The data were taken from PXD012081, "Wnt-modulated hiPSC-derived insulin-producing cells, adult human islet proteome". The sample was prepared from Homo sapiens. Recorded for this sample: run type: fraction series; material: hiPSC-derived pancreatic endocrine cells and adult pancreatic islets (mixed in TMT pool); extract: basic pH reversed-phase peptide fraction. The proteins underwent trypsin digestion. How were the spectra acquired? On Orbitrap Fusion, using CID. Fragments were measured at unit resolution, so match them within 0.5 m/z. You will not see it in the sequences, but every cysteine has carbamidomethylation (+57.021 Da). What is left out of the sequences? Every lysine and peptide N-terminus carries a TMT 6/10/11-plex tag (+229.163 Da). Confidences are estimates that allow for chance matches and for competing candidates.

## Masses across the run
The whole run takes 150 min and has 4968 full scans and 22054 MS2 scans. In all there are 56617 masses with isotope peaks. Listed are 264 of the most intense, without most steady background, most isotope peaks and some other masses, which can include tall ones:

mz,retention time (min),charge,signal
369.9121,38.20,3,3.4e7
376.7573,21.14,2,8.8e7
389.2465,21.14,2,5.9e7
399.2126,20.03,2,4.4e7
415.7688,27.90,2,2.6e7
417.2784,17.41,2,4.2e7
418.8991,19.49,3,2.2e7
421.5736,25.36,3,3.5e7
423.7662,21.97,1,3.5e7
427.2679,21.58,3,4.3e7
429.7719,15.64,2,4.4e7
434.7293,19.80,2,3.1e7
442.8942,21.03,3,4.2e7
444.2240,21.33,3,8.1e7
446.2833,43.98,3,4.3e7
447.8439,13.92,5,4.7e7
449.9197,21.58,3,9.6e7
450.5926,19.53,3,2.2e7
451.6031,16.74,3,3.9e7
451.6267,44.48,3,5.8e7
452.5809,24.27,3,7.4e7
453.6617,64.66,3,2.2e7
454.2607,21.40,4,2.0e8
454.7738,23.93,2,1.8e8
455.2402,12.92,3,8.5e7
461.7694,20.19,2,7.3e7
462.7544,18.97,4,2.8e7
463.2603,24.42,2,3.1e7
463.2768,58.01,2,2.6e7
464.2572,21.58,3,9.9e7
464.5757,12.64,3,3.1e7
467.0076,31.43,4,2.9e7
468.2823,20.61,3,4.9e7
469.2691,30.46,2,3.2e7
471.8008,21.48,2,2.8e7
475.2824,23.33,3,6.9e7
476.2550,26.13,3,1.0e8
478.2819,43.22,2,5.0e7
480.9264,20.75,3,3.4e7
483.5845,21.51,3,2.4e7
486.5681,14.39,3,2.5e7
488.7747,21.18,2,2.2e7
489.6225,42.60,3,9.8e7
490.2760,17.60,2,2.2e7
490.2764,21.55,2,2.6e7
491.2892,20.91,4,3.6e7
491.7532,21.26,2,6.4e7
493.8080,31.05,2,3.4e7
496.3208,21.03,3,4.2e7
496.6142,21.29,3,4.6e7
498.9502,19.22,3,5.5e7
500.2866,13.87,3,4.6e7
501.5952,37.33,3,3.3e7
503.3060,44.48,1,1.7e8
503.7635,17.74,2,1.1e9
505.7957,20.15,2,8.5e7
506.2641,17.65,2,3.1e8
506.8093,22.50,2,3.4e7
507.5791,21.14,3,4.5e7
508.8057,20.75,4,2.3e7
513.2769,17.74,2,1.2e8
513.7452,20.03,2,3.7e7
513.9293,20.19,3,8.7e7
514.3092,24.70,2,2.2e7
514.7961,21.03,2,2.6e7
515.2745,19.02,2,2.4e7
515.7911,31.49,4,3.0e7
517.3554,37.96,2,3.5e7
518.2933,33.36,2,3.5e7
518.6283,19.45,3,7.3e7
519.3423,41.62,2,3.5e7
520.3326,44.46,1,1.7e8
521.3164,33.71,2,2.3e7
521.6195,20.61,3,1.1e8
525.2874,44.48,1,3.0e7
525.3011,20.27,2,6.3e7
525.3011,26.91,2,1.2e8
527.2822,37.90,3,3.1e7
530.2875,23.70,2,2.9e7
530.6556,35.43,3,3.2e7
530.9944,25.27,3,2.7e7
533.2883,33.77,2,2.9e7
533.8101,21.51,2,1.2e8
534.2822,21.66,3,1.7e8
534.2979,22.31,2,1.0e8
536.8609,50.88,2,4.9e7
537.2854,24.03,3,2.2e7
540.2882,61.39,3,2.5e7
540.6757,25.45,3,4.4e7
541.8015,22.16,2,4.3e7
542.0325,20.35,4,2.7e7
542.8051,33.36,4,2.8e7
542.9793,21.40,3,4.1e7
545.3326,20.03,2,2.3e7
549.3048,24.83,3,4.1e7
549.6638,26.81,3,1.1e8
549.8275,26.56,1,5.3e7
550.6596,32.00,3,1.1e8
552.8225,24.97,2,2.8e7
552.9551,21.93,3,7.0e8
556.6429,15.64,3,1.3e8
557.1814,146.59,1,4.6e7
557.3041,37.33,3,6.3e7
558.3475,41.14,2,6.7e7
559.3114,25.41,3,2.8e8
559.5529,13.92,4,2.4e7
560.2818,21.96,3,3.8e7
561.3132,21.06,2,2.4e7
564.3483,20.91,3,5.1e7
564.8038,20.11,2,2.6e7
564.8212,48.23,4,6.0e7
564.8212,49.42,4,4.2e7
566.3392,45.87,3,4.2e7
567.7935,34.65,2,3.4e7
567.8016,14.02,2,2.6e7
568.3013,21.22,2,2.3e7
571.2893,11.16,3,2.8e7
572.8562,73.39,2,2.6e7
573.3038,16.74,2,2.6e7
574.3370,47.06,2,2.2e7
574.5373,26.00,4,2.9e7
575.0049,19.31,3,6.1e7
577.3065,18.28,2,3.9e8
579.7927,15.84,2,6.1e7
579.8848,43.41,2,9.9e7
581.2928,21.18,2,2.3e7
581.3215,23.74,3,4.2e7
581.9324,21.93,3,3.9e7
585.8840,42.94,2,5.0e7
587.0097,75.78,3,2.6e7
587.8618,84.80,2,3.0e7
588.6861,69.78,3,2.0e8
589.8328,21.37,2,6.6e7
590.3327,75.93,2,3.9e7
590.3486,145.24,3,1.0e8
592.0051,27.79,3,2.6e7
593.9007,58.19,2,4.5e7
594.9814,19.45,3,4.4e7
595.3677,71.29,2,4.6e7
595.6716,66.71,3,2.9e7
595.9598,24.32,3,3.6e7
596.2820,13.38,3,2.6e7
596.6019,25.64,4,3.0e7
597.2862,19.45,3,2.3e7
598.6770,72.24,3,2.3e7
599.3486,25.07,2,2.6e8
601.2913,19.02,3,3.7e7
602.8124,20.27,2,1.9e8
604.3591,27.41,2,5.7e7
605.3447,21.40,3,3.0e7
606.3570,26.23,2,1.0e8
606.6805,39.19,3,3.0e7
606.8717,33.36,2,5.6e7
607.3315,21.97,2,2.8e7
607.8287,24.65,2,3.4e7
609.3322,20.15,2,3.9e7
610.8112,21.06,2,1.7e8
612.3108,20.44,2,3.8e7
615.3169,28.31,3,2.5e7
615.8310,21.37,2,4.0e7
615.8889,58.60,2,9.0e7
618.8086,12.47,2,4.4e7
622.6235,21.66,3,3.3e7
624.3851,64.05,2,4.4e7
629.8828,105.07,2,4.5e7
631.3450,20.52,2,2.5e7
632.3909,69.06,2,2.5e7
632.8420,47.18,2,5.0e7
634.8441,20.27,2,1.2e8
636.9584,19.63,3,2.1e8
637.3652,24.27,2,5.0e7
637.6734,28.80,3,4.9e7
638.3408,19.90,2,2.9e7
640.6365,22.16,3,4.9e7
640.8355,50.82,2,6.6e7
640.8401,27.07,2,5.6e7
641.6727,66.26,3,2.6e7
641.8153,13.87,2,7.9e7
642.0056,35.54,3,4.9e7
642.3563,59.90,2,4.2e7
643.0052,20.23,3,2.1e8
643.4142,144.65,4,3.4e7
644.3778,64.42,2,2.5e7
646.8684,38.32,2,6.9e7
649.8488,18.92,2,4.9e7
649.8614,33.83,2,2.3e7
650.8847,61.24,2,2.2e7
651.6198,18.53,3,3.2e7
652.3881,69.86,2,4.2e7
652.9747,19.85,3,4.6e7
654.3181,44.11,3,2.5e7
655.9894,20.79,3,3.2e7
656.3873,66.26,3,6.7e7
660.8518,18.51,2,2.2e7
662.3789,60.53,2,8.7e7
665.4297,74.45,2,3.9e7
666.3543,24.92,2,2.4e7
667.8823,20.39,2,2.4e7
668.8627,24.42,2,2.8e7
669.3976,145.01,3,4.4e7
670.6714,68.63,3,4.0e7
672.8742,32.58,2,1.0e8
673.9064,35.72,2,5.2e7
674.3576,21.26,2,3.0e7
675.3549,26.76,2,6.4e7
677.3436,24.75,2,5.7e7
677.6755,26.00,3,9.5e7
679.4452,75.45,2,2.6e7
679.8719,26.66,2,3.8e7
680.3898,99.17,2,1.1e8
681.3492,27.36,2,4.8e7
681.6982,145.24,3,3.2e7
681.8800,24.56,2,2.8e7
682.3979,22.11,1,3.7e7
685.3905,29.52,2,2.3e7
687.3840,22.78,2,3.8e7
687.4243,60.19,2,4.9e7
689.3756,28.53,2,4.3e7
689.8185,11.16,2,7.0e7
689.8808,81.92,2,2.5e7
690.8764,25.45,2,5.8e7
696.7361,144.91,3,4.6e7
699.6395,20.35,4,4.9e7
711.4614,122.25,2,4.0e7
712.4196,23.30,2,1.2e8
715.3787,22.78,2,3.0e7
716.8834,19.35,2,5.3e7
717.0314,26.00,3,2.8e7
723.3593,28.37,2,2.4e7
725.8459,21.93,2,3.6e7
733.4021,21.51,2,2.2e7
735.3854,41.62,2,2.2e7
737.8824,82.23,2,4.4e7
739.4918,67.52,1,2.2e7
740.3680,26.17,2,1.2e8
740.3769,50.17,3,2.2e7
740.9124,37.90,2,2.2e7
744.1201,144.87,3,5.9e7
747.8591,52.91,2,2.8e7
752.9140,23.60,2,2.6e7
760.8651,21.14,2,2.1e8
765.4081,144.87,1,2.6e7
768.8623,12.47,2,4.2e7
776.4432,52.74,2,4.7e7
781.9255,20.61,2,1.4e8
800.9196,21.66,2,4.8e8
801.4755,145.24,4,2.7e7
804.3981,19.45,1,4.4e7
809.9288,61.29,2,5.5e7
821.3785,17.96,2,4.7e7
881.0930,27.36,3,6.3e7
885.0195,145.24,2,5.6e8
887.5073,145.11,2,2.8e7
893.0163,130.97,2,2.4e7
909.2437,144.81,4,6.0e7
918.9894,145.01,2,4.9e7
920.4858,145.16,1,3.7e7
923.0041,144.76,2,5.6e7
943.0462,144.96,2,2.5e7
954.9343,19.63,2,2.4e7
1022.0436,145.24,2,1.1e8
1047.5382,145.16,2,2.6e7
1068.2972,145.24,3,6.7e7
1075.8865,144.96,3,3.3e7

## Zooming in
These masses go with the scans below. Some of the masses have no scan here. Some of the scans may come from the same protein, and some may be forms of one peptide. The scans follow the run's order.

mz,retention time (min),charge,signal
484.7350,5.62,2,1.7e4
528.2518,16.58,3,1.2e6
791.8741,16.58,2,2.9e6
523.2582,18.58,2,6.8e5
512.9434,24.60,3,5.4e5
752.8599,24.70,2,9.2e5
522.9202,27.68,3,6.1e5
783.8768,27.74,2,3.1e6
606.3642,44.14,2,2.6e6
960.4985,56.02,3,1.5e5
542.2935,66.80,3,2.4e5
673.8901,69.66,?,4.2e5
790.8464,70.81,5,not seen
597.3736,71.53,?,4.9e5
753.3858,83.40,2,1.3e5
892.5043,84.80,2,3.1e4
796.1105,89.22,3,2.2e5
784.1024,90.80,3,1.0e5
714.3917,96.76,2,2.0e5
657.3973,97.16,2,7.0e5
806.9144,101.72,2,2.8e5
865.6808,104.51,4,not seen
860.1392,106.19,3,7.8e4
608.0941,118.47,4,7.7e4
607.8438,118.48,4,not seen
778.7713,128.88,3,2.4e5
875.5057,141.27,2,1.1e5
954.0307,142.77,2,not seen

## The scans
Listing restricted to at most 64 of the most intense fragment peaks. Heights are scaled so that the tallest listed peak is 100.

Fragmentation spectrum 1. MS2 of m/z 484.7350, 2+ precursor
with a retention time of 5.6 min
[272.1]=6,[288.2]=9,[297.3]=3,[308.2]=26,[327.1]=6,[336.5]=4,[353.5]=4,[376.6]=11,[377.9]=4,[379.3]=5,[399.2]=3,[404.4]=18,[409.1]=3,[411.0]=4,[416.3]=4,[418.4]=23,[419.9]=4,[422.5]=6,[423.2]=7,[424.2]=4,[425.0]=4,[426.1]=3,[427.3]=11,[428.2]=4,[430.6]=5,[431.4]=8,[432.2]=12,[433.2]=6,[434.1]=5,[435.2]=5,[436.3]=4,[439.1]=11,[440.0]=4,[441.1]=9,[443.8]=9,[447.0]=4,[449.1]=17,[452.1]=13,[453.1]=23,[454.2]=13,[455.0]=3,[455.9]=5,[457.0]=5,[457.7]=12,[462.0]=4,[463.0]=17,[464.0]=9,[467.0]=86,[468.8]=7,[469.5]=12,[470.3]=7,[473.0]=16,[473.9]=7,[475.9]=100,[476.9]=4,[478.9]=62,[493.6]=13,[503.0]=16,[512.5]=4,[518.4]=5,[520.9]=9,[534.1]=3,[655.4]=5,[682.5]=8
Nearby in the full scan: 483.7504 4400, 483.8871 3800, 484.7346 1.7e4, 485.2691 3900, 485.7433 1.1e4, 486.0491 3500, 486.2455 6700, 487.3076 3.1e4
Labelled peaks: none
Best hit: not identified

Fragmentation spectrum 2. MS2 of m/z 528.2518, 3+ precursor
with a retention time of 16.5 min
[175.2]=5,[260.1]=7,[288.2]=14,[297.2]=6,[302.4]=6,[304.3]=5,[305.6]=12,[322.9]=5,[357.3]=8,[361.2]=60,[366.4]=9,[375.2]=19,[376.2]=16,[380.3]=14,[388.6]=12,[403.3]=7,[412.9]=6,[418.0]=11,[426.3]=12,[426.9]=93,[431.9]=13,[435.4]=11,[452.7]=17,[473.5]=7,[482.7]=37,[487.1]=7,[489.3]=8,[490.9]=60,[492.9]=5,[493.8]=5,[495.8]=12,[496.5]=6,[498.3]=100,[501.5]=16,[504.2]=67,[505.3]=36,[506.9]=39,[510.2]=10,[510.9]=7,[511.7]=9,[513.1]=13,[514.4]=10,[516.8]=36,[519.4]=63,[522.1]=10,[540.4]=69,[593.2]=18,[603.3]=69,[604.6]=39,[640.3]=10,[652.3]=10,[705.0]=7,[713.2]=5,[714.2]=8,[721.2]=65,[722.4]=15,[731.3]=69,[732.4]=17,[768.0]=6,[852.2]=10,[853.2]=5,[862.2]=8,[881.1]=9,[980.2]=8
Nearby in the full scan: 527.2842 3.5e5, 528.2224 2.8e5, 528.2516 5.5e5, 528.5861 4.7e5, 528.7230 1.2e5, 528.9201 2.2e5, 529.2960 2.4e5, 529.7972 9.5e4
Labelled peaks:
y1 +R: 175.2
y2 +E: 304.3
y3 +A: 375.2
y4 +E: 504.2
y5 +V: 603.3
y6 +Q: 731.3
y6²⁺: 366.4
y7 +M: 862.2
y7²⁺: 431.9
y8²⁺ +Q: 495.8
b3 +ESM(ox): 593.2
b4 +Q: 721.2
b5 +M: 852.2
b5²⁺: 426.9
b6²⁺ +Q: 490.9
b7²⁺ +V: 540.4
b8²⁺ +E: 604.6
b9²⁺ +A: 640.3
b10²⁺ +E: 705.0
b4 M+1: 722.4
y6 M+1: 732.4
b5 M+1: 853.2
Best hit: ESM(ox)QMQVEAER - 0.99
From: Stomatin-like protein 2, mitochondrial (STOML2, Q9UJZ1)

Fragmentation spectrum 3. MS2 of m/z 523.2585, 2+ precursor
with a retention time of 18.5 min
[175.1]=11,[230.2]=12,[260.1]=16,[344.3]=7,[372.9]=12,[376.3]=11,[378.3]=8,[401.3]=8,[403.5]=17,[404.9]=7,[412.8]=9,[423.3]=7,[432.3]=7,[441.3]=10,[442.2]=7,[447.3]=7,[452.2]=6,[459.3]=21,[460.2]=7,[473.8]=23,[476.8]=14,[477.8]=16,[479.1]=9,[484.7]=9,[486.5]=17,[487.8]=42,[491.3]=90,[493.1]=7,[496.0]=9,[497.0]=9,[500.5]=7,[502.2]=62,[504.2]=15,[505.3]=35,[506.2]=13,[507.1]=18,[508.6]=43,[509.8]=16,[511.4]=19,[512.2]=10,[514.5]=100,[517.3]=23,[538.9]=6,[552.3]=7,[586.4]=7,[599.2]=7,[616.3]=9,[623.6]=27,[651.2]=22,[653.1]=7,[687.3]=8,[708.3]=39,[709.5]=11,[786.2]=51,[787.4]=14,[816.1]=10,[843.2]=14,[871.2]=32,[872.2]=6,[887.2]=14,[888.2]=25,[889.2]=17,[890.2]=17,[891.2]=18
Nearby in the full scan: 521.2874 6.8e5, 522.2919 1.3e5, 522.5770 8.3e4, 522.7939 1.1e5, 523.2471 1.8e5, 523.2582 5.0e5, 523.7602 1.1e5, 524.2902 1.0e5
Labelled peaks:
y1 +R: 175.1
y5: 599.2
b2 +GC: 447.3
b3 +G: 504.2
b4 +F: 651.2
b5 +G: 708.3
b6 +Y: 871.2
precursor-H2O²⁺: 514.5
b6 M+1: 872.2
Best hit: GCGFGYR - 0.95
From: E3 ubiquitin-protein ligase RNF123 (RNF123, Q5XPI4)

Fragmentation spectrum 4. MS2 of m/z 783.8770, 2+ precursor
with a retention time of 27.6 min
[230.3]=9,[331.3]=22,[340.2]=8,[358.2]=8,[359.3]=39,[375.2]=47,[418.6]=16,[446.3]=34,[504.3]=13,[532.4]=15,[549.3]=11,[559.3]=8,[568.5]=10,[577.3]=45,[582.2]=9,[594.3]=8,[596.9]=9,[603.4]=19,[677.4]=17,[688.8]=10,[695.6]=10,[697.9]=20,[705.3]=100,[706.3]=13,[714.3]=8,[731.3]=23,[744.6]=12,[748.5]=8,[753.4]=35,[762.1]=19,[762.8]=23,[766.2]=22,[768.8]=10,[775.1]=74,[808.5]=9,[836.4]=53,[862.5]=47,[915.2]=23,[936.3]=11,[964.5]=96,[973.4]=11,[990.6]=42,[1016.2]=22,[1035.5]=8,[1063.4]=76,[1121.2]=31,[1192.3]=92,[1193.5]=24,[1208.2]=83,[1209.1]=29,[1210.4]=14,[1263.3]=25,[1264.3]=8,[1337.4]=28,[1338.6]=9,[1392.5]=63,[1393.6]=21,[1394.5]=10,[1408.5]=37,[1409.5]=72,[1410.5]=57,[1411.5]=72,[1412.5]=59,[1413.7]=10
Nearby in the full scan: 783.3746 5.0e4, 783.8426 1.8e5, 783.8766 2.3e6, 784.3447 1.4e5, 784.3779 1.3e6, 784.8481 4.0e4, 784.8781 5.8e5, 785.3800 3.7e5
Relative to scan 2, the neutral mass is about 15.99 Da lighter. Recurring here: that scan's y3, y4, y5, y6 and y7. Shifted by that mass: scan 2's b3 to 577.3, b4 to 705.3, b5 to 836.4.
Labelled peaks:
y3 +AER: 375.2
y4 +E: 504.3
y5 +V: 603.4
y6 +Q: 731.3
y7 +M: 862.5
y8 +Q: 990.6
y9 +M: 1121.2
b1 +E: 359.3
b2 +S: 446.3
b3 +M: 577.3
b4 +Q: 705.3
b5 +M: 836.4
b6 +Q: 964.5
b7 +V: 1063.4
b10 +EAE: 1392.5
y3-NH3: 358.2
y6-NH3: 714.3
y8-NH3: 973.4
b3-H2O: 559.3
a1: 331.3
a3: 549.3
a4: 677.4
precursor-H2O²⁺: 775.1
b4 M+1: 706.3
b10 M+1: 1393.6
Best hit: ESMQMQVEAER - 0.99
From: Stomatin-like protein 2, mitochondrial (STOML2, Q9UJZ1)

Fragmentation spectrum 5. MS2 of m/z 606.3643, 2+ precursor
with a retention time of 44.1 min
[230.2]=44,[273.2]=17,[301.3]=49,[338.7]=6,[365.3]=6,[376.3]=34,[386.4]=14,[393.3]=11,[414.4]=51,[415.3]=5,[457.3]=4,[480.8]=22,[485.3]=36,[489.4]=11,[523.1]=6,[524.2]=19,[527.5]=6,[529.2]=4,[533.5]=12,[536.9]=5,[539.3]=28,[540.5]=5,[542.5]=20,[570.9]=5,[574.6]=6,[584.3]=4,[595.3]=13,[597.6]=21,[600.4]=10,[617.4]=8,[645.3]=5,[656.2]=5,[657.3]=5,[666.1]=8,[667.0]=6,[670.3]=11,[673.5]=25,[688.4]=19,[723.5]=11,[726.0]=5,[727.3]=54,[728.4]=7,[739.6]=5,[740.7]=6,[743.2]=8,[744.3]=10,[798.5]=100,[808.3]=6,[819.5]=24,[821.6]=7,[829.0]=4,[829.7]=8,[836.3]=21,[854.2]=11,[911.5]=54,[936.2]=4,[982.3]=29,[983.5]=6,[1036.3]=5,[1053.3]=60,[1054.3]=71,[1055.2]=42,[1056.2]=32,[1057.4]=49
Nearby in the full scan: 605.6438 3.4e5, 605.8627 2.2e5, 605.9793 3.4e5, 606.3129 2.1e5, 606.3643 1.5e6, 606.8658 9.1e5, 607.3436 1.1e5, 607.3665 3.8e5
Labelled peaks:
y1 +K: 376.3
y2 +Y: 539.3
y3 +M: 670.3
y4 +G: 727.3
y5 +A: 798.5
y6 +I: 911.5
b1 +A: 301.3
b2 +I: 414.4
b3 +A: 485.3
b4 +G: 542.5
b5 +M: 673.5
a1: 273.2
a2: 386.4
a3: 457.3
precursor-H2O²⁺: 597.6
b2 M+1: 415.3
y2 M+1: 540.5
y4 M+1: 728.4
Best hit: AIAGMYK - 0.95; alternatively ALAMGYK - 0.05
More than one sequence is compatible with the scan.
From: Protein PRRC1 (PRRC1, Q96M27)

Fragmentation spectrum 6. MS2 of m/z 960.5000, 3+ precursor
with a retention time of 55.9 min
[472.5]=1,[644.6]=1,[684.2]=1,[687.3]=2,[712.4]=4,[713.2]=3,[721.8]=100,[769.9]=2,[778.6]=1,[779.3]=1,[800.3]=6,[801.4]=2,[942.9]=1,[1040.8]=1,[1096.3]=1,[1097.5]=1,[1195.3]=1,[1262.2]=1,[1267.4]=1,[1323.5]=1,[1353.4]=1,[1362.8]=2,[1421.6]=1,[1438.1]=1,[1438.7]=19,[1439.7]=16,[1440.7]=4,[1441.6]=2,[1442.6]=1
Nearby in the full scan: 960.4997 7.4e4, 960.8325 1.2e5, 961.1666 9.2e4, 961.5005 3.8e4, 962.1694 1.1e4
Labelled peaks:
y12²⁺: 721.8
b4: 687.3
b5 +L: 800.3
b11: 1438.7
y12-H2O²⁺: 712.4
b5 M+1: 801.4
b11 M+1: 1439.7
Best hit: QNSQLPAQVQN(deam)GPSQEELEIQRR - 0.85; alternatively other - 0.15
From: Protein enabled homolog (ENAH, Q8N8S7)

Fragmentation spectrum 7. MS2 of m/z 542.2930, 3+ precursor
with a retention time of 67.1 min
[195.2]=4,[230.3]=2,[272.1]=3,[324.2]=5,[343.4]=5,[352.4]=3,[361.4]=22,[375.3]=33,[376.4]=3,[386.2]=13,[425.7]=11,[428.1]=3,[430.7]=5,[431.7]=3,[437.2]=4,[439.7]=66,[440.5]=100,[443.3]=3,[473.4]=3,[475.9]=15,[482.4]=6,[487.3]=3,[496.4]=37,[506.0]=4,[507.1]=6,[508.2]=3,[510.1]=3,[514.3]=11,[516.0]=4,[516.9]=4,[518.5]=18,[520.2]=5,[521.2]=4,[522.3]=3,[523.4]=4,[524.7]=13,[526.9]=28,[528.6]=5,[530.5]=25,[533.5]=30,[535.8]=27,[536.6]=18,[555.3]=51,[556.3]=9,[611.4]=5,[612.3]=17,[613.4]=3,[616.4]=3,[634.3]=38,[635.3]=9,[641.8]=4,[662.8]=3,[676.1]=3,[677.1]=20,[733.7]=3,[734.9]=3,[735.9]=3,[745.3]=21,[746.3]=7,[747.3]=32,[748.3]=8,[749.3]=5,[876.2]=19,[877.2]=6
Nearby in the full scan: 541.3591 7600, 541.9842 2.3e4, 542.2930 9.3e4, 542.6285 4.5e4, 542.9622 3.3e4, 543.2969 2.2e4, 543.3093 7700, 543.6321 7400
Labelled peaks:
y3 +PNR: 386.2
y5 +TF: 634.3
y6 +L: 747.3
y9²⁺ +GHE: 535.8
y11²⁺ +PD: 641.8
b1 +L: 343.4
b3 +PD: 555.3
b4 +G: 612.3
b5²⁺ +H: 375.3
b6²⁺ +E: 439.7
b7²⁺ +L: 496.4
y2-NH3: 272.1
y9-H2O²⁺: 526.9
precursor-H2O³⁺: 536.6
b3 M+1: 556.3
b4 M+1: 613.4
y5 M+1: 635.3
y6 M+1: 748.3
Best hit: LPDGHELTFPNR - 0.99
From: Galectin-2 (LGALS2, P05162)

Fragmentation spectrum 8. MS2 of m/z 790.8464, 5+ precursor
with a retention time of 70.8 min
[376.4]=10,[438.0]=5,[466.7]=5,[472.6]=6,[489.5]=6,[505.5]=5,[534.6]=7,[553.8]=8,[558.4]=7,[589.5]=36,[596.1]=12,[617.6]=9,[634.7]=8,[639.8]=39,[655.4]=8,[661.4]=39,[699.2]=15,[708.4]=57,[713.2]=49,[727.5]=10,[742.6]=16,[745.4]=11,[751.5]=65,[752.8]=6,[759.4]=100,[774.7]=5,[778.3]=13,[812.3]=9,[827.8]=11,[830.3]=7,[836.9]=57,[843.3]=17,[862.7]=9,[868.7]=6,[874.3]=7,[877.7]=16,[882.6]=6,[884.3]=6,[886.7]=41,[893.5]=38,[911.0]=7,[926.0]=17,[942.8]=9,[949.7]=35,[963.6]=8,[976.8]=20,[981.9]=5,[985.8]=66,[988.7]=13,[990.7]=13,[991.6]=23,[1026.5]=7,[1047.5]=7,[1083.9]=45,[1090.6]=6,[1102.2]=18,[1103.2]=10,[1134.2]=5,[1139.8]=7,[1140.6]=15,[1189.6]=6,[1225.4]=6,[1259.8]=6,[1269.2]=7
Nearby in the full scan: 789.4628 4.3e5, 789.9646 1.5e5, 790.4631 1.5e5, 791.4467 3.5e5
Labelled peaks:
y1 +K: 376.4
y4 +KEE: 991.6
y9²⁺: 751.5
y13²⁺: 942.8
y14³⁺ +P: 661.4
y19³⁺: 812.3
y22³⁺ +DGK: 988.7
b5: 745.4
b6 +E: 874.3
b10²⁺: 759.4
b12²⁺ +PA: 843.3
b13²⁺ +S: 886.7
b15²⁺ +PT: 985.8
b17²⁺ +PV: 1083.9
b18²⁺ +I: 1140.6
b19²⁺ +V: 1189.6
b20²⁺ +A: 1225.4
b15-H2O²⁺: 976.8
b5-H2O or y16³⁺: 727.5
Best hit: STAQQELDGKPASPTPVIVASHTANKEEK - 0.99
From: Coatomer subunit beta' (COPB2, P35606)

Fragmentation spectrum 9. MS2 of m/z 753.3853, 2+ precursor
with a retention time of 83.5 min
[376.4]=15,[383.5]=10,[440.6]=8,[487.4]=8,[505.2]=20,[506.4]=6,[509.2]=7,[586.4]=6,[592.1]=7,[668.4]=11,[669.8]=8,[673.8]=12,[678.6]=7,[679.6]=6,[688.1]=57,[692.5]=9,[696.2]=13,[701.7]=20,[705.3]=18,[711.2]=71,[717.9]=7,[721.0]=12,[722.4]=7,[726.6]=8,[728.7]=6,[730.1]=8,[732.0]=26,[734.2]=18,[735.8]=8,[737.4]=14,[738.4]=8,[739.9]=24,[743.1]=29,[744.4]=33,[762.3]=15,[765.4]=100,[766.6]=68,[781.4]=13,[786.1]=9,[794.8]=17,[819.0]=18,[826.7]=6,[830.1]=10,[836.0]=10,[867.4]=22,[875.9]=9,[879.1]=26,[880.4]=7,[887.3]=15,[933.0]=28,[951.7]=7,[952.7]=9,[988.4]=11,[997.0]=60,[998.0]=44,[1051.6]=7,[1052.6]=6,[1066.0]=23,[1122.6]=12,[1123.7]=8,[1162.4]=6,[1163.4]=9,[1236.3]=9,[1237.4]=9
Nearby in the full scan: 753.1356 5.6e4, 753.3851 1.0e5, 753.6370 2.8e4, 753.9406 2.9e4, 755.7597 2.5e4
Labelled peaks: none
Best hit: unknown

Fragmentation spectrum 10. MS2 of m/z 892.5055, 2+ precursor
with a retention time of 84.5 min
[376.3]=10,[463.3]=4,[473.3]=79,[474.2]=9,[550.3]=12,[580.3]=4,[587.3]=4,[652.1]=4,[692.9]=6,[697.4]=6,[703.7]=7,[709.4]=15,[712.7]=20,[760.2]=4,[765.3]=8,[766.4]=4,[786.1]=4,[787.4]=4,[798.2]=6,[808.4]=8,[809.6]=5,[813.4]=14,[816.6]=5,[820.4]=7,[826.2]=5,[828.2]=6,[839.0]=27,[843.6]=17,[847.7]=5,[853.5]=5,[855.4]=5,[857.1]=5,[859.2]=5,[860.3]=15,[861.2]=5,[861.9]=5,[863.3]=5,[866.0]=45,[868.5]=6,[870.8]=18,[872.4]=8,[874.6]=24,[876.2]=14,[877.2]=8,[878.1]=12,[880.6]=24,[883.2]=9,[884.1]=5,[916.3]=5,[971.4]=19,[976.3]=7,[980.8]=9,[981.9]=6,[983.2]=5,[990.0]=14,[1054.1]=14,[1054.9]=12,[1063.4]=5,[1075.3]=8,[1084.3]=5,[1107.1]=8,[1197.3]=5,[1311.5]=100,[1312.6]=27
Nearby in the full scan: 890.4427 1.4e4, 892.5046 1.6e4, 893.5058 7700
Labelled peaks:
y1 +K: 376.3
y2 +P: 473.3
y5 +PQD: 813.4
y6 +Y: 976.3
y10²⁺: 692.9
b5: 709.4
b6 +V: 808.4
b7 +Y: 971.4
b10 +PQD: 1311.5
y2 M+1: 474.2
b10 M+1: 1312.6
Best hit: LGPPDVYPQDPK - 0.99
From: Mediator of RNA polymerase II transcription subunit 12 (MED12, Q93074) (or a close relative)

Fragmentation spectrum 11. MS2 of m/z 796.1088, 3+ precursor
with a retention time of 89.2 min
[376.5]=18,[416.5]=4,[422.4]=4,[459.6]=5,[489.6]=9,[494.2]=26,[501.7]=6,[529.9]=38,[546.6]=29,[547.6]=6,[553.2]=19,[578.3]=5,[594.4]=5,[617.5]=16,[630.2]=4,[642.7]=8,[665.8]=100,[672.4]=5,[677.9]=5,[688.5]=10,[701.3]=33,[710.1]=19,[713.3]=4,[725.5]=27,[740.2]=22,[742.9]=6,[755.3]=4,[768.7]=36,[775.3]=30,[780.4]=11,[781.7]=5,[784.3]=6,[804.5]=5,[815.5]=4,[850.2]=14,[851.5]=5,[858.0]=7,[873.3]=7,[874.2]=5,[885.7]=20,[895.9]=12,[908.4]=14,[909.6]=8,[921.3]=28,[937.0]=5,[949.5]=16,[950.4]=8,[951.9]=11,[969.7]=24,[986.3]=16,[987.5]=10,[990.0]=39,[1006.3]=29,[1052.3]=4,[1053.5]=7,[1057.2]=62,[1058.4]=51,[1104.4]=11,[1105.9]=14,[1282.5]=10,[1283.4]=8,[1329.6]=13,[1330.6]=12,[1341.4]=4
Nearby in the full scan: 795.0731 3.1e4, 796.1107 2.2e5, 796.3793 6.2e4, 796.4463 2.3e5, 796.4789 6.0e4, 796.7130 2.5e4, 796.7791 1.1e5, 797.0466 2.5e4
Labelled peaks:
y3 +GLK: 546.6
y4 +A: 617.5
y5 +A: 688.5
y6 +Y: 851.5
y7 +G: 908.4
y9 +PV: 1104.4
y11 +PQ: 1329.6
y11²⁺: 665.8
y12²⁺ +A: 701.3
y15²⁺ +SNI: 858.0
b5: 672.4
b7 +SN: 873.3
b9 +IA: 1057.2
b11 +PQ: 1282.5
b13²⁺ +PV: 740.2
b14²⁺ +G: 768.7
b15²⁺ +Y: 850.2
b16²⁺ +A: 885.7
b17²⁺ +A: 921.3
b18²⁺ +G: 949.5
b19²⁺ +L: 1006.3
b8 or y18²⁺: 986.3
y3 M+1: 547.6
b7 M+1: 874.2
b9 M+1: 1058.4
b11 M+1: 1283.4
y11 M+1: 1330.6
Best hit: GEAGQSNIAPQPVGYAAGLK - 0.99
From: Protein PRRC1 (PRRC1, Q96M27)

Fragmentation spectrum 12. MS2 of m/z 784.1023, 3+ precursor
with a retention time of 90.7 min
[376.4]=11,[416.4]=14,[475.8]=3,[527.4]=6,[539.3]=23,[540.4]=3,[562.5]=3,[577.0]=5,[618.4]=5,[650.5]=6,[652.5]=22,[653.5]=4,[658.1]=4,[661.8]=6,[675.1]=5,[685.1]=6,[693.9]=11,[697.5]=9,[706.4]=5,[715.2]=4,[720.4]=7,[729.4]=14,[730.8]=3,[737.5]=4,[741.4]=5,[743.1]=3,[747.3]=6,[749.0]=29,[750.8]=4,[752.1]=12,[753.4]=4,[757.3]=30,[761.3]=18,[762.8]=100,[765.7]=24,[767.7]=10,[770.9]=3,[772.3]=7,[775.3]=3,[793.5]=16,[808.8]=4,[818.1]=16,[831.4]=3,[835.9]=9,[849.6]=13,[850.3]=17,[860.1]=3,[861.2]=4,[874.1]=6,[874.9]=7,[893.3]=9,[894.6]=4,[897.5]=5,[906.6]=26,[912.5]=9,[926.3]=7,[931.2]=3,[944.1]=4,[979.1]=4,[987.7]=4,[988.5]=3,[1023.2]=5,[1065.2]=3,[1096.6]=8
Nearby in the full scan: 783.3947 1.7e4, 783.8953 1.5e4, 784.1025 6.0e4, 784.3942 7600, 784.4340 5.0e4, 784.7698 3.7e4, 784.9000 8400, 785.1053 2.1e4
Labelled peaks:
y1 +K: 376.4
y2 +Y: 539.3
y3 +L: 652.5
y4 +L: 765.7
y5 +Q: 893.3
y12²⁺: 818.1
b3 +KED: 831.4
b3²⁺: 416.4
b7²⁺: 650.5
b8²⁺ +S: 693.9
b9²⁺ +A: 729.4
b10²⁺ +Q: 793.5
b11²⁺ +L: 850.3
b12²⁺ +L: 906.6
y2 M+1: 540.4
y3 M+1: 653.5
Best hit: KEDFSSM(ox)SAQLLYK - 0.99
From: Rabankyrin-5 (ANKFY1, Q9P2R3)

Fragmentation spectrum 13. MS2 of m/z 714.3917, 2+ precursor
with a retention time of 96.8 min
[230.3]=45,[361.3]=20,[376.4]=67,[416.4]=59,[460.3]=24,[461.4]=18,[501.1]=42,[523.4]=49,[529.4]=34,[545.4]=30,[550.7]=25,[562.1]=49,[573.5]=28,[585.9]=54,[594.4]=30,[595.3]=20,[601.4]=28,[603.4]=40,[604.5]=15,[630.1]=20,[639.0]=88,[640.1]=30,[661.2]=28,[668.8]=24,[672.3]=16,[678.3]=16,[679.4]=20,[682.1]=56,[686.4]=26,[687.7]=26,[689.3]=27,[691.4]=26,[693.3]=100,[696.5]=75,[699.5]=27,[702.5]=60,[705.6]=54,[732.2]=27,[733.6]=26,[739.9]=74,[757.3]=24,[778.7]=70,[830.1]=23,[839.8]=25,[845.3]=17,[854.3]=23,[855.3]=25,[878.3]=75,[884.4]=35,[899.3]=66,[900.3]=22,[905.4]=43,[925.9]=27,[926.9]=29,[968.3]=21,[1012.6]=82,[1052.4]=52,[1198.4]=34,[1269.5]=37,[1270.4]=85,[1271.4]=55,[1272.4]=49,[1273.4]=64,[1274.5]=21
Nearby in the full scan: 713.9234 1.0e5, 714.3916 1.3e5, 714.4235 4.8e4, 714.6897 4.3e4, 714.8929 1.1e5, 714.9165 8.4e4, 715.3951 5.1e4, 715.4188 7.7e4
Labelled peaks:
y1 +K: 376.4
y2 +F: 523.4
y5 +CSE: 899.3
y6 +L: 1012.6
b1 +W: 416.4
b2 +L: 529.4
b3 +C: 689.3
b5 +SE: 905.4
b6 +F: 1052.4
precursor-H2O²⁺: 705.6
y5 M+1: 900.3
Best hit: WLCSEFK - 0.95
From: Tyrosyl-DNA phosphodiesterase 1 (TDP1, Q9NUW8)

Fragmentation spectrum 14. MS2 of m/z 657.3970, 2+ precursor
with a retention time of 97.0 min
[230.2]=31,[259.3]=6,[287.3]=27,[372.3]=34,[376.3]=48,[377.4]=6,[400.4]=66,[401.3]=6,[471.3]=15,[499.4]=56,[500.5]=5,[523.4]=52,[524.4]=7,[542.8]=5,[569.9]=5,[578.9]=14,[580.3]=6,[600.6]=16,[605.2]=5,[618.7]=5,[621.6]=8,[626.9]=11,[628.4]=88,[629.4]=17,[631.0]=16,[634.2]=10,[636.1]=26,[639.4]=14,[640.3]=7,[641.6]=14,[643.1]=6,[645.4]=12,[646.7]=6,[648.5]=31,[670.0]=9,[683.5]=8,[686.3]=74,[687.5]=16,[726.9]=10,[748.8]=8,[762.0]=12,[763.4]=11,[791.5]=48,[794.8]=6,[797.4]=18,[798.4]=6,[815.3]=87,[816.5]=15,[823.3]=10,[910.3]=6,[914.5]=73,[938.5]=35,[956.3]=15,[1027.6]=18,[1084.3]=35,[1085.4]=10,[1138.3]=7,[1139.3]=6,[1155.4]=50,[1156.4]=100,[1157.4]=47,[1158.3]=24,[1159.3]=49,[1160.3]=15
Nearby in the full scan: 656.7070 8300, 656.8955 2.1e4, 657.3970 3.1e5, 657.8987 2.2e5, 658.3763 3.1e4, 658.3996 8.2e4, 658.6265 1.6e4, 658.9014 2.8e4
Labelled peaks:
y1 +K: 376.3
y2 +F: 523.4
y3 +Y: 686.3
y4 +E: 815.3
y5 +V: 914.5
y6 +L: 1027.6
b1 +G: 287.3
b2 +L: 400.4
b3 +V: 499.4
b4 +E: 628.4
b5 +Y: 791.5
b6 +F: 938.5
y4-H2O: 797.4
a1: 259.3
a2: 372.3
a3: 471.3
precursor-H2O²⁺: 648.5
y1 M+1: 377.4
b2 M+1: 401.3
b3 M+1: 500.5
y2 M+1: 524.4
b4 M+1: 629.4
y3 M+1: 687.5
y4 M+1: 816.5
Best hit: GLVEYFK - 0.99
From: Atlastin-1 (ATL1, Q8WXF7)

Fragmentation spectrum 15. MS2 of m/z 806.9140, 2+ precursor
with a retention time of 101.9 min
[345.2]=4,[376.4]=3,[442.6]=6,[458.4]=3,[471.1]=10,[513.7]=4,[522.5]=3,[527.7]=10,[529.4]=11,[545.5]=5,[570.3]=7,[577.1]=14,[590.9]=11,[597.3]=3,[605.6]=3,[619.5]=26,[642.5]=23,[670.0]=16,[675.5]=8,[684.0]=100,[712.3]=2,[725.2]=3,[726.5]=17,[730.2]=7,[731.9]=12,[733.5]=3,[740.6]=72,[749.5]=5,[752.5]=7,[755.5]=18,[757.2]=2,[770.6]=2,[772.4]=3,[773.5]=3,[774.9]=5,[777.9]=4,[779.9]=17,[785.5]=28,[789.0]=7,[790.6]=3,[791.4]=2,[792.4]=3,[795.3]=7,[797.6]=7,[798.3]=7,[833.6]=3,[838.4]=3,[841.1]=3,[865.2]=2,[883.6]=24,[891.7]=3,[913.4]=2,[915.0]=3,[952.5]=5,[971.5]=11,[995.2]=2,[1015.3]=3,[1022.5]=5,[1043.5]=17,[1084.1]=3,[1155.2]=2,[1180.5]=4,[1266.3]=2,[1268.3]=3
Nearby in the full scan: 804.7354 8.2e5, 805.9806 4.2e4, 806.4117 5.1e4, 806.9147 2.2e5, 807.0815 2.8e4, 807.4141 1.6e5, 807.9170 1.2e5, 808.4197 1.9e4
Labelled peaks:
y5: 570.3
y6 +C: 730.2
y8 +LQ: 971.5
b1 +D: 345.2
b2 +L: 458.4
b3 +A: 529.4
b4 +I: 642.5
b5 +L: 755.5
b6 +Q: 883.6
b7 +C: 1043.5
b8²⁺ +H: 590.9
b9²⁺ +G: 619.5
b10²⁺ +E: 684.0
b11²⁺ +L: 740.6
y6-H2O: 712.3
Best hit: DLAILQCHGELD - 0.99
From: Acyl-protein thioesterase 2 (LYPLA2, O95372)

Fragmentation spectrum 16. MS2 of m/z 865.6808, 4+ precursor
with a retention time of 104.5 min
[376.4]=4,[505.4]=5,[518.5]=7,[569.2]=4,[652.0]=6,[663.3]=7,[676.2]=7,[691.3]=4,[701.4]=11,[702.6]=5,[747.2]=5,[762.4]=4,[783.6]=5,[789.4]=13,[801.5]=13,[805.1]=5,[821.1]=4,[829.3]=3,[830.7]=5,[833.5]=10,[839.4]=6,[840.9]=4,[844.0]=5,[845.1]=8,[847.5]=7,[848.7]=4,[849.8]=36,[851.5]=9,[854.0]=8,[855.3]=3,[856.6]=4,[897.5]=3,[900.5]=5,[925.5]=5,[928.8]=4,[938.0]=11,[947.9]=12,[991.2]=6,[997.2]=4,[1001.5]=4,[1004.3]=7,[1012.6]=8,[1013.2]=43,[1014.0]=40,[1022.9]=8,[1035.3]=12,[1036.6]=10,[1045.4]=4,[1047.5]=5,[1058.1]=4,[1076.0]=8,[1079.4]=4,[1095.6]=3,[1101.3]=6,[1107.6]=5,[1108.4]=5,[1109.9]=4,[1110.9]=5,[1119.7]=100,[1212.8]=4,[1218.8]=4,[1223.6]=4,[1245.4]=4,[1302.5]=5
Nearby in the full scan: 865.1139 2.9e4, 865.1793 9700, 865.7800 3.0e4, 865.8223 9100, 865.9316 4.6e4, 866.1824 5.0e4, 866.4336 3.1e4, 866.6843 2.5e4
Labelled peaks:
y7: 801.5
y8 +H: 938.0
y9 +P: 1035.3
y11 +PL: 1245.4
y12 +G: 1302.5
y16²⁺: 830.7
b16²⁺: 928.8
b19²⁺ +STI: 1079.4
y5-H2O: 569.2
Best hit: M(ox)AEYYRPGPAGSGGCGSTIGPLPHDVEVAIR - 0.98
From: Mediator of RNA polymerase II transcription subunit 12 (MED12, Q93074)

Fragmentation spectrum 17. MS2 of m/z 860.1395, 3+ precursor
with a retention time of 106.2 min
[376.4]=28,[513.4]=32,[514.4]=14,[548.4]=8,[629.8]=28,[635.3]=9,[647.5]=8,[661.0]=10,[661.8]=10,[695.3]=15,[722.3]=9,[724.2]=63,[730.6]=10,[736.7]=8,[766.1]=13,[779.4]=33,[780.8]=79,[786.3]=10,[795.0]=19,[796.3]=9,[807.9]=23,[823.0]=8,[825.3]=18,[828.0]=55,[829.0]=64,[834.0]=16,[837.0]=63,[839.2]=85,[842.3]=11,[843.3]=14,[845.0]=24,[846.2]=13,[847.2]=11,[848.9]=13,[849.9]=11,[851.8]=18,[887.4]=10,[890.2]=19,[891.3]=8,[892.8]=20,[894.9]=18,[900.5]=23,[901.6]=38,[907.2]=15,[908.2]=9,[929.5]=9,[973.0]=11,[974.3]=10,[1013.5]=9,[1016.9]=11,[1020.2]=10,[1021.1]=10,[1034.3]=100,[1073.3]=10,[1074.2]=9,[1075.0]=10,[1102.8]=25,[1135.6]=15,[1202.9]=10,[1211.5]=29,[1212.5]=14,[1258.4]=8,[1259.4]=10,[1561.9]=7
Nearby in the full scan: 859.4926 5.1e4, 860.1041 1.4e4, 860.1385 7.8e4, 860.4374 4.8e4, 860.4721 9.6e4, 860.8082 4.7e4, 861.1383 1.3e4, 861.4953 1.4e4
Labelled peaks:
y1 +K: 376.4
y3 +GD: 548.4
y4 +S: 635.3
y5 +S: 722.3
y6 +G: 779.4
y14²⁺: 839.2
b12²⁺: 900.5
b13²⁺ +G: 929.5
b14²⁺ +S: 973.0
y13-H2O: 1561.9
Best hit: SDKLPEEMGLLQGSSGDK - 0.99
From: Cell surface glycoprotein MUC18 (MCAM, P43121)

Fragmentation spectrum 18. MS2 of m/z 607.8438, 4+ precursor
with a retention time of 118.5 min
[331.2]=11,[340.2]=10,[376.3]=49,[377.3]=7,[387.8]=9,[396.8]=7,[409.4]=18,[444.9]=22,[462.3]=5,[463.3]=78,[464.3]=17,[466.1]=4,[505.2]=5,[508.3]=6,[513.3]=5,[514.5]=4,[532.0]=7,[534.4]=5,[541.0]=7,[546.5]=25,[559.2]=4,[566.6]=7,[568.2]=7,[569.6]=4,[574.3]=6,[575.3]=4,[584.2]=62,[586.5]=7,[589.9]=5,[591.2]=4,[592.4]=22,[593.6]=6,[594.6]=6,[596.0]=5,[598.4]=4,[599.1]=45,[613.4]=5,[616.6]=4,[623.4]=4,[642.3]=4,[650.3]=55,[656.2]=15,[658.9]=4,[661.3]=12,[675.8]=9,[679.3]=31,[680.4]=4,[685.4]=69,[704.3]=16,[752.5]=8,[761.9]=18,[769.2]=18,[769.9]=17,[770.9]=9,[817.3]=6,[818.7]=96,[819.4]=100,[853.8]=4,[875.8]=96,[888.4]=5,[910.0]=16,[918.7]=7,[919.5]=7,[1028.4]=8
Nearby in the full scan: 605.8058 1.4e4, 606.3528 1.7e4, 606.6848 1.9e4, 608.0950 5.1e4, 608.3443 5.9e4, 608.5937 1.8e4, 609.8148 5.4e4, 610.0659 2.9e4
Labelled peaks:
y1 +K: 376.3
y2 +S: 463.3
y3 +E: 592.4
y4 +S: 679.3
y4²⁺: 340.2
b4: 704.3
b5 +I: 817.3
b5²⁺: 409.4
b6²⁺ +A: 444.9
b13²⁺: 769.2
b14²⁺ +V: 819.4
b15²⁺ +L: 875.8
y4-H2O: 661.3
y13-H2O²⁺: 761.9
b16-H2O²⁺: 910.0
a1: 331.2
y1 M+1: 377.3
y2 M+1: 464.3
y4 M+1: 680.4
Best hit: EFVVIAPAAHSDAVLSESK - 0.99
From: Rab3 GTPase-activating protein catalytic subunit (RAB3GAP1, Q15042)

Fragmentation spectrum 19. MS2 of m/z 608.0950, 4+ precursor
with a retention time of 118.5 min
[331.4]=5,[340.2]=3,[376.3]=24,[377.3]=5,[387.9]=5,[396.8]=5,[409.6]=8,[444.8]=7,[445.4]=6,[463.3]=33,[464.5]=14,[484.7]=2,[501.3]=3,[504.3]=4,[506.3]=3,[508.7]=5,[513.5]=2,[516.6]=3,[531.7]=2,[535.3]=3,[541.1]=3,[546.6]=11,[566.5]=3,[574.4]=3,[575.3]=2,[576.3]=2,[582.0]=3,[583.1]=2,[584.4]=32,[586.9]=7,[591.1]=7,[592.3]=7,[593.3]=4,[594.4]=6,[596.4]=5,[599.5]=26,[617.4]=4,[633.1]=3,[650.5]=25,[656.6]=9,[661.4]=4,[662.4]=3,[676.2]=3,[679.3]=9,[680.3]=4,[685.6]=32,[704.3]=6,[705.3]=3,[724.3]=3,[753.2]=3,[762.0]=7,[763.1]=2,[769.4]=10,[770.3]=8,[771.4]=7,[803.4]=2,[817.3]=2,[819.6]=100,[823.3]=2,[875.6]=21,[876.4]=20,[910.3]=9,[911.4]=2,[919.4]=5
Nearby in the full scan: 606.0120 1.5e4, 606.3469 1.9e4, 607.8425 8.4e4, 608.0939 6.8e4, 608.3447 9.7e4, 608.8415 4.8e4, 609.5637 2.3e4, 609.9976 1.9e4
Labelled peaks:
y1 +K: 376.3
y2 +S: 463.3
y3 +E: 592.3
y4 +S: 679.3
b2 +EF: 506.3
b4 +VV: 704.3
b13²⁺: 769.4
b15²⁺ +VL: 875.6
y4-H2O: 661.4
y1 M+1: 377.3
y4 M+1: 680.3
b4 M+1: 705.3
Best hit: EFVVIAPAAHSDAVLSESK selected as M+1 - 0.99
From: Rab3 GTPase-activating protein catalytic subunit (RAB3GAP1, Q15042)

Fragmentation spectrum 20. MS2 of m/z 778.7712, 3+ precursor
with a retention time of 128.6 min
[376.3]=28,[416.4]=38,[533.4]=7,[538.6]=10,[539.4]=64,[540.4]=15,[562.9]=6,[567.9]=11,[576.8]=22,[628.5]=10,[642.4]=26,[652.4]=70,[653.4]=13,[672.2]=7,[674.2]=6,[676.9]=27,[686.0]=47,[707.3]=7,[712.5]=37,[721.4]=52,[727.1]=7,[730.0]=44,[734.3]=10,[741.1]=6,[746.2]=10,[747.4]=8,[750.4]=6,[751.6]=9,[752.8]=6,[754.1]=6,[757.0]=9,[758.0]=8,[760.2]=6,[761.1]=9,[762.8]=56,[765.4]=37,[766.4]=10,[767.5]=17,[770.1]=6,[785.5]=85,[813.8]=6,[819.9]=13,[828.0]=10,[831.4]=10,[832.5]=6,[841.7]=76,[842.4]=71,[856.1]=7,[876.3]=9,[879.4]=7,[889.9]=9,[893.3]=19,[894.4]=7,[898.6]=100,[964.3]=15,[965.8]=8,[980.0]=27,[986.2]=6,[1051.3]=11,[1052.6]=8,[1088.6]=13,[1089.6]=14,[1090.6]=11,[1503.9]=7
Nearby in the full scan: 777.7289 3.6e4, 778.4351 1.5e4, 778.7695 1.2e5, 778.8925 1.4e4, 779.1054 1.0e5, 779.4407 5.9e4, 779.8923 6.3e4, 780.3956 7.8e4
Against scan 12, the neutral mass is about 15.99 Da lighter. Shared peaks include scan 12's b3, b3²⁺, y1, y2, y3 and y4. Shifted by that mass, divided by the ion's charge: scan 12's b7²⁺ to 642.4, b8²⁺ to 686.0, b9²⁺ to 721.4, b10²⁺ to 785.5, b12²⁺ to 898.6.
Labelled peaks:
y1 +K: 376.3
y2 +Y: 539.4
y3 +L: 652.4
y4 +L: 765.4
y6 +AQ: 964.3
y11: 1503.9
b3 +KED: 831.4
b3²⁺: 416.4
b5²⁺ +FS: 533.4
b6²⁺ +S: 576.8
b7²⁺ +M: 642.4
b8²⁺ +S: 686.0
b9²⁺ +A: 721.4
b10²⁺ +Q: 785.5
b11²⁺ +L: 841.7
b12²⁺ +L: 898.6
b13²⁺ +Y: 980.0
b8-H2O²⁺: 676.9
b9-H2O²⁺: 712.5
y2 M+1: 540.4
y3 M+1: 653.4
y4 M+1: 766.4
b3 M+1: 832.5
Best hit: KEDFSSMSAQLLYK - 0.99
From: Rabankyrin-5 (ANKFY1, Q9P2R3)

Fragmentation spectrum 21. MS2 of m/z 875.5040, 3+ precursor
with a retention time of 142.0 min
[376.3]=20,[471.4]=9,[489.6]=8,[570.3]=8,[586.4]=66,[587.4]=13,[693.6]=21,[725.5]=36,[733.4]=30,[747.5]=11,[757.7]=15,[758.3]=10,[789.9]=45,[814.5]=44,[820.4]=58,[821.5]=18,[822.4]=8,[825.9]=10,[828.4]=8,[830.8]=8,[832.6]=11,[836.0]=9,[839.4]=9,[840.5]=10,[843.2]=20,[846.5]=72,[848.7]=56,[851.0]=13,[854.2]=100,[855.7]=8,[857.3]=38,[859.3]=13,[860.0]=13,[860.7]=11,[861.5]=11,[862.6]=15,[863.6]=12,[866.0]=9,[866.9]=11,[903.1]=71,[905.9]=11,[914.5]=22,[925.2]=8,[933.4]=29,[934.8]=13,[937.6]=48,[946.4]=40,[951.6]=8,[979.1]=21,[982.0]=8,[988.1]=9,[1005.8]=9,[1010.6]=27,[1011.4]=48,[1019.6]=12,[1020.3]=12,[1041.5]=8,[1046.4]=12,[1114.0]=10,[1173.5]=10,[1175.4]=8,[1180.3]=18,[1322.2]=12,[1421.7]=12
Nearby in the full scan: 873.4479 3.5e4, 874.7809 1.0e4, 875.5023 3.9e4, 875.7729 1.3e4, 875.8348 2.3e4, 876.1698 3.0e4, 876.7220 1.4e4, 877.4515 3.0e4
Labelled peaks:
y1 +K: 376.3
y3 +PL: 586.4
y4 +F: 733.4
y5 +S: 820.4
y13²⁺: 855.7
y16²⁺ +QLS: 1019.6
b3 +KQL: 828.4
b9²⁺: 725.5
b10²⁺ +E: 789.9
b11²⁺ +L: 846.5
b12²⁺ +I: 903.1
b13²⁺ +S: 946.4
b14²⁺ +F: 1020.3
y2-H2O: 471.4
b13-H2O²⁺: 937.6
y5 M+1: 821.5
Best hit: KQLSAM(ox)NSDELISFPLK - 0.99
From: ATPase MORC2 (MORC2, Q9Y6X9)

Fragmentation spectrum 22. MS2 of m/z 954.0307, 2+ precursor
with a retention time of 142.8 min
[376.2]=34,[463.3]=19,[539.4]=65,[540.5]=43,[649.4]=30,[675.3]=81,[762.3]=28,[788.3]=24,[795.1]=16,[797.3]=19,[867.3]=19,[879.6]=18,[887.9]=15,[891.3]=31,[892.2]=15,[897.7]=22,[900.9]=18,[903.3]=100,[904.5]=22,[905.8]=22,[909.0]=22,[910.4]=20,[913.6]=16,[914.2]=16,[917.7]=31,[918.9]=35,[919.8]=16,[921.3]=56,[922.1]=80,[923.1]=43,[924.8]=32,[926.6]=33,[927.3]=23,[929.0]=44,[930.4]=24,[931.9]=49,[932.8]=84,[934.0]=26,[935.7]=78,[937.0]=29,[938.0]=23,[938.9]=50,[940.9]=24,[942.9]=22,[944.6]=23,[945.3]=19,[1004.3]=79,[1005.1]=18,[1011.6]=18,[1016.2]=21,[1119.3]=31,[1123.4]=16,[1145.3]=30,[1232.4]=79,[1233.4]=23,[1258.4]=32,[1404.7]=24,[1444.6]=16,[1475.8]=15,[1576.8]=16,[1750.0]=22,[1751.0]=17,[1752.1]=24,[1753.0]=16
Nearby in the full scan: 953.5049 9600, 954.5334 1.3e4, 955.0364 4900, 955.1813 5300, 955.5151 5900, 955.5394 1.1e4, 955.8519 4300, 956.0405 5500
Labelled peaks:
y1 +K: 376.2
y2 +S: 463.3
y3 +W: 649.4
y4 +L: 762.3
y5 +E: 891.3
y6 +I: 1004.3
y7 +D: 1119.3
y8 +I: 1232.4
y10 +GD: 1404.7
y11 +A: 1475.8
y12 +T: 1576.8
b5: 675.3
b6 +I: 788.3
b7 +D: 903.3
b8 +I: 1016.2
b9 +E: 1145.3
b10 +L: 1258.4
b11 +W: 1444.6
precursor-H2O²⁺: 944.6
y5 M+1: 892.2
y6 M+1: 1005.1
y8 M+1: 1233.4
Best hit: TTAGDIDIELWSK - 0.99
From: Spliceosome-associated protein CWC27 homolog (CWC27, Q6UX04)

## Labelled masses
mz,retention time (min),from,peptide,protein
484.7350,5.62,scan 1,no label,-
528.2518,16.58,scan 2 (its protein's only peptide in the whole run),ESM(ox)QMQVEAER,STOML2 (rests on one peptide)
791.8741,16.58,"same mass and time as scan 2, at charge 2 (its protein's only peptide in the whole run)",ESM(ox)QMQVEAER,STOML2 (rests on one peptide)
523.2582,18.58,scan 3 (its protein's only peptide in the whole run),GCGFGYR,RNF123 (rests on one peptide)
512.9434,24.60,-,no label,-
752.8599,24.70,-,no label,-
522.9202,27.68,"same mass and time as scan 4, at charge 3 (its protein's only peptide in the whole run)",ESMQMQVEAER,STOML2 (rests on one peptide)
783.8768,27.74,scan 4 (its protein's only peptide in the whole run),ESMQMQVEAER,STOML2 (rests on one peptide)
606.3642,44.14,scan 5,AIAGMYK,PRRC1
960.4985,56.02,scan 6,QNSQLPAQVQN(deam)GPSQEELEIQRR,ENAH
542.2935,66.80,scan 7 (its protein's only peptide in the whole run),LPDGHELTFPNR,LGALS2 (rests on one peptide)
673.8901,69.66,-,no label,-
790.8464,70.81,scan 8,STAQQELDGKPASPTPVIVASHTANKEEK,COPB2
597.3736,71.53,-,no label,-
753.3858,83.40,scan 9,no label,-
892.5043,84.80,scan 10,LGPPDVYPQDPK,MED12 (or a close relative)
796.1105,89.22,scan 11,GEAGQSNIAPQPVGYAAGLK,PRRC1
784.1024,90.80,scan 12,KEDFSSM(ox)SAQLLYK,ANKFY1
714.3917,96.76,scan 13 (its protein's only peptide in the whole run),WLCSEFK,TDP1 (rests on one peptide)
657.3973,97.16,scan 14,GLVEYFK,ATL1
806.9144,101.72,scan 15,DLAILQCHGELD,LYPLA2
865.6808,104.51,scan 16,M(ox)AEYYRPGPAGSGGCGSTIGPLPHDVEVAIR,MED12
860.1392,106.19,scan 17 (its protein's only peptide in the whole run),SDKLPEEMGLLQGSSGDK,MCAM (rests on one peptide)
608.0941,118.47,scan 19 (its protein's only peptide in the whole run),EFVVIAPAAHSDAVLSESK selected as M+1,RAB3GAP1 (rests on one peptide)
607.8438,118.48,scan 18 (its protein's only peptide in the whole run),EFVVIAPAAHSDAVLSESK,RAB3GAP1 (rests on one peptide)
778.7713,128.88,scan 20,KEDFSSMSAQLLYK,ANKFY1
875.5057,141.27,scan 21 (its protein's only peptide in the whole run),KQLSAM(ox)NSDELISFPLK,MORC2 (rests on one peptide)
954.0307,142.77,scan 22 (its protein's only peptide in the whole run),TTAGDIDIELWSK,CWC27 (rests on one peptide)

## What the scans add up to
- Scans 5 and 11: 2 peptides of Protein PRRC1 (PRRC1, Q96M27). These scans cover residues 288-307 and 431-437 of its 445 residues.
- Scans 10 and 16: 2 peptides of Mediator of RNA polymerase II transcription subunit 12 (MED12, Q93074). These scans cover residues 19-30 and 201-231 of its 2177 residues. 1 of the peptides could also come from a close relative.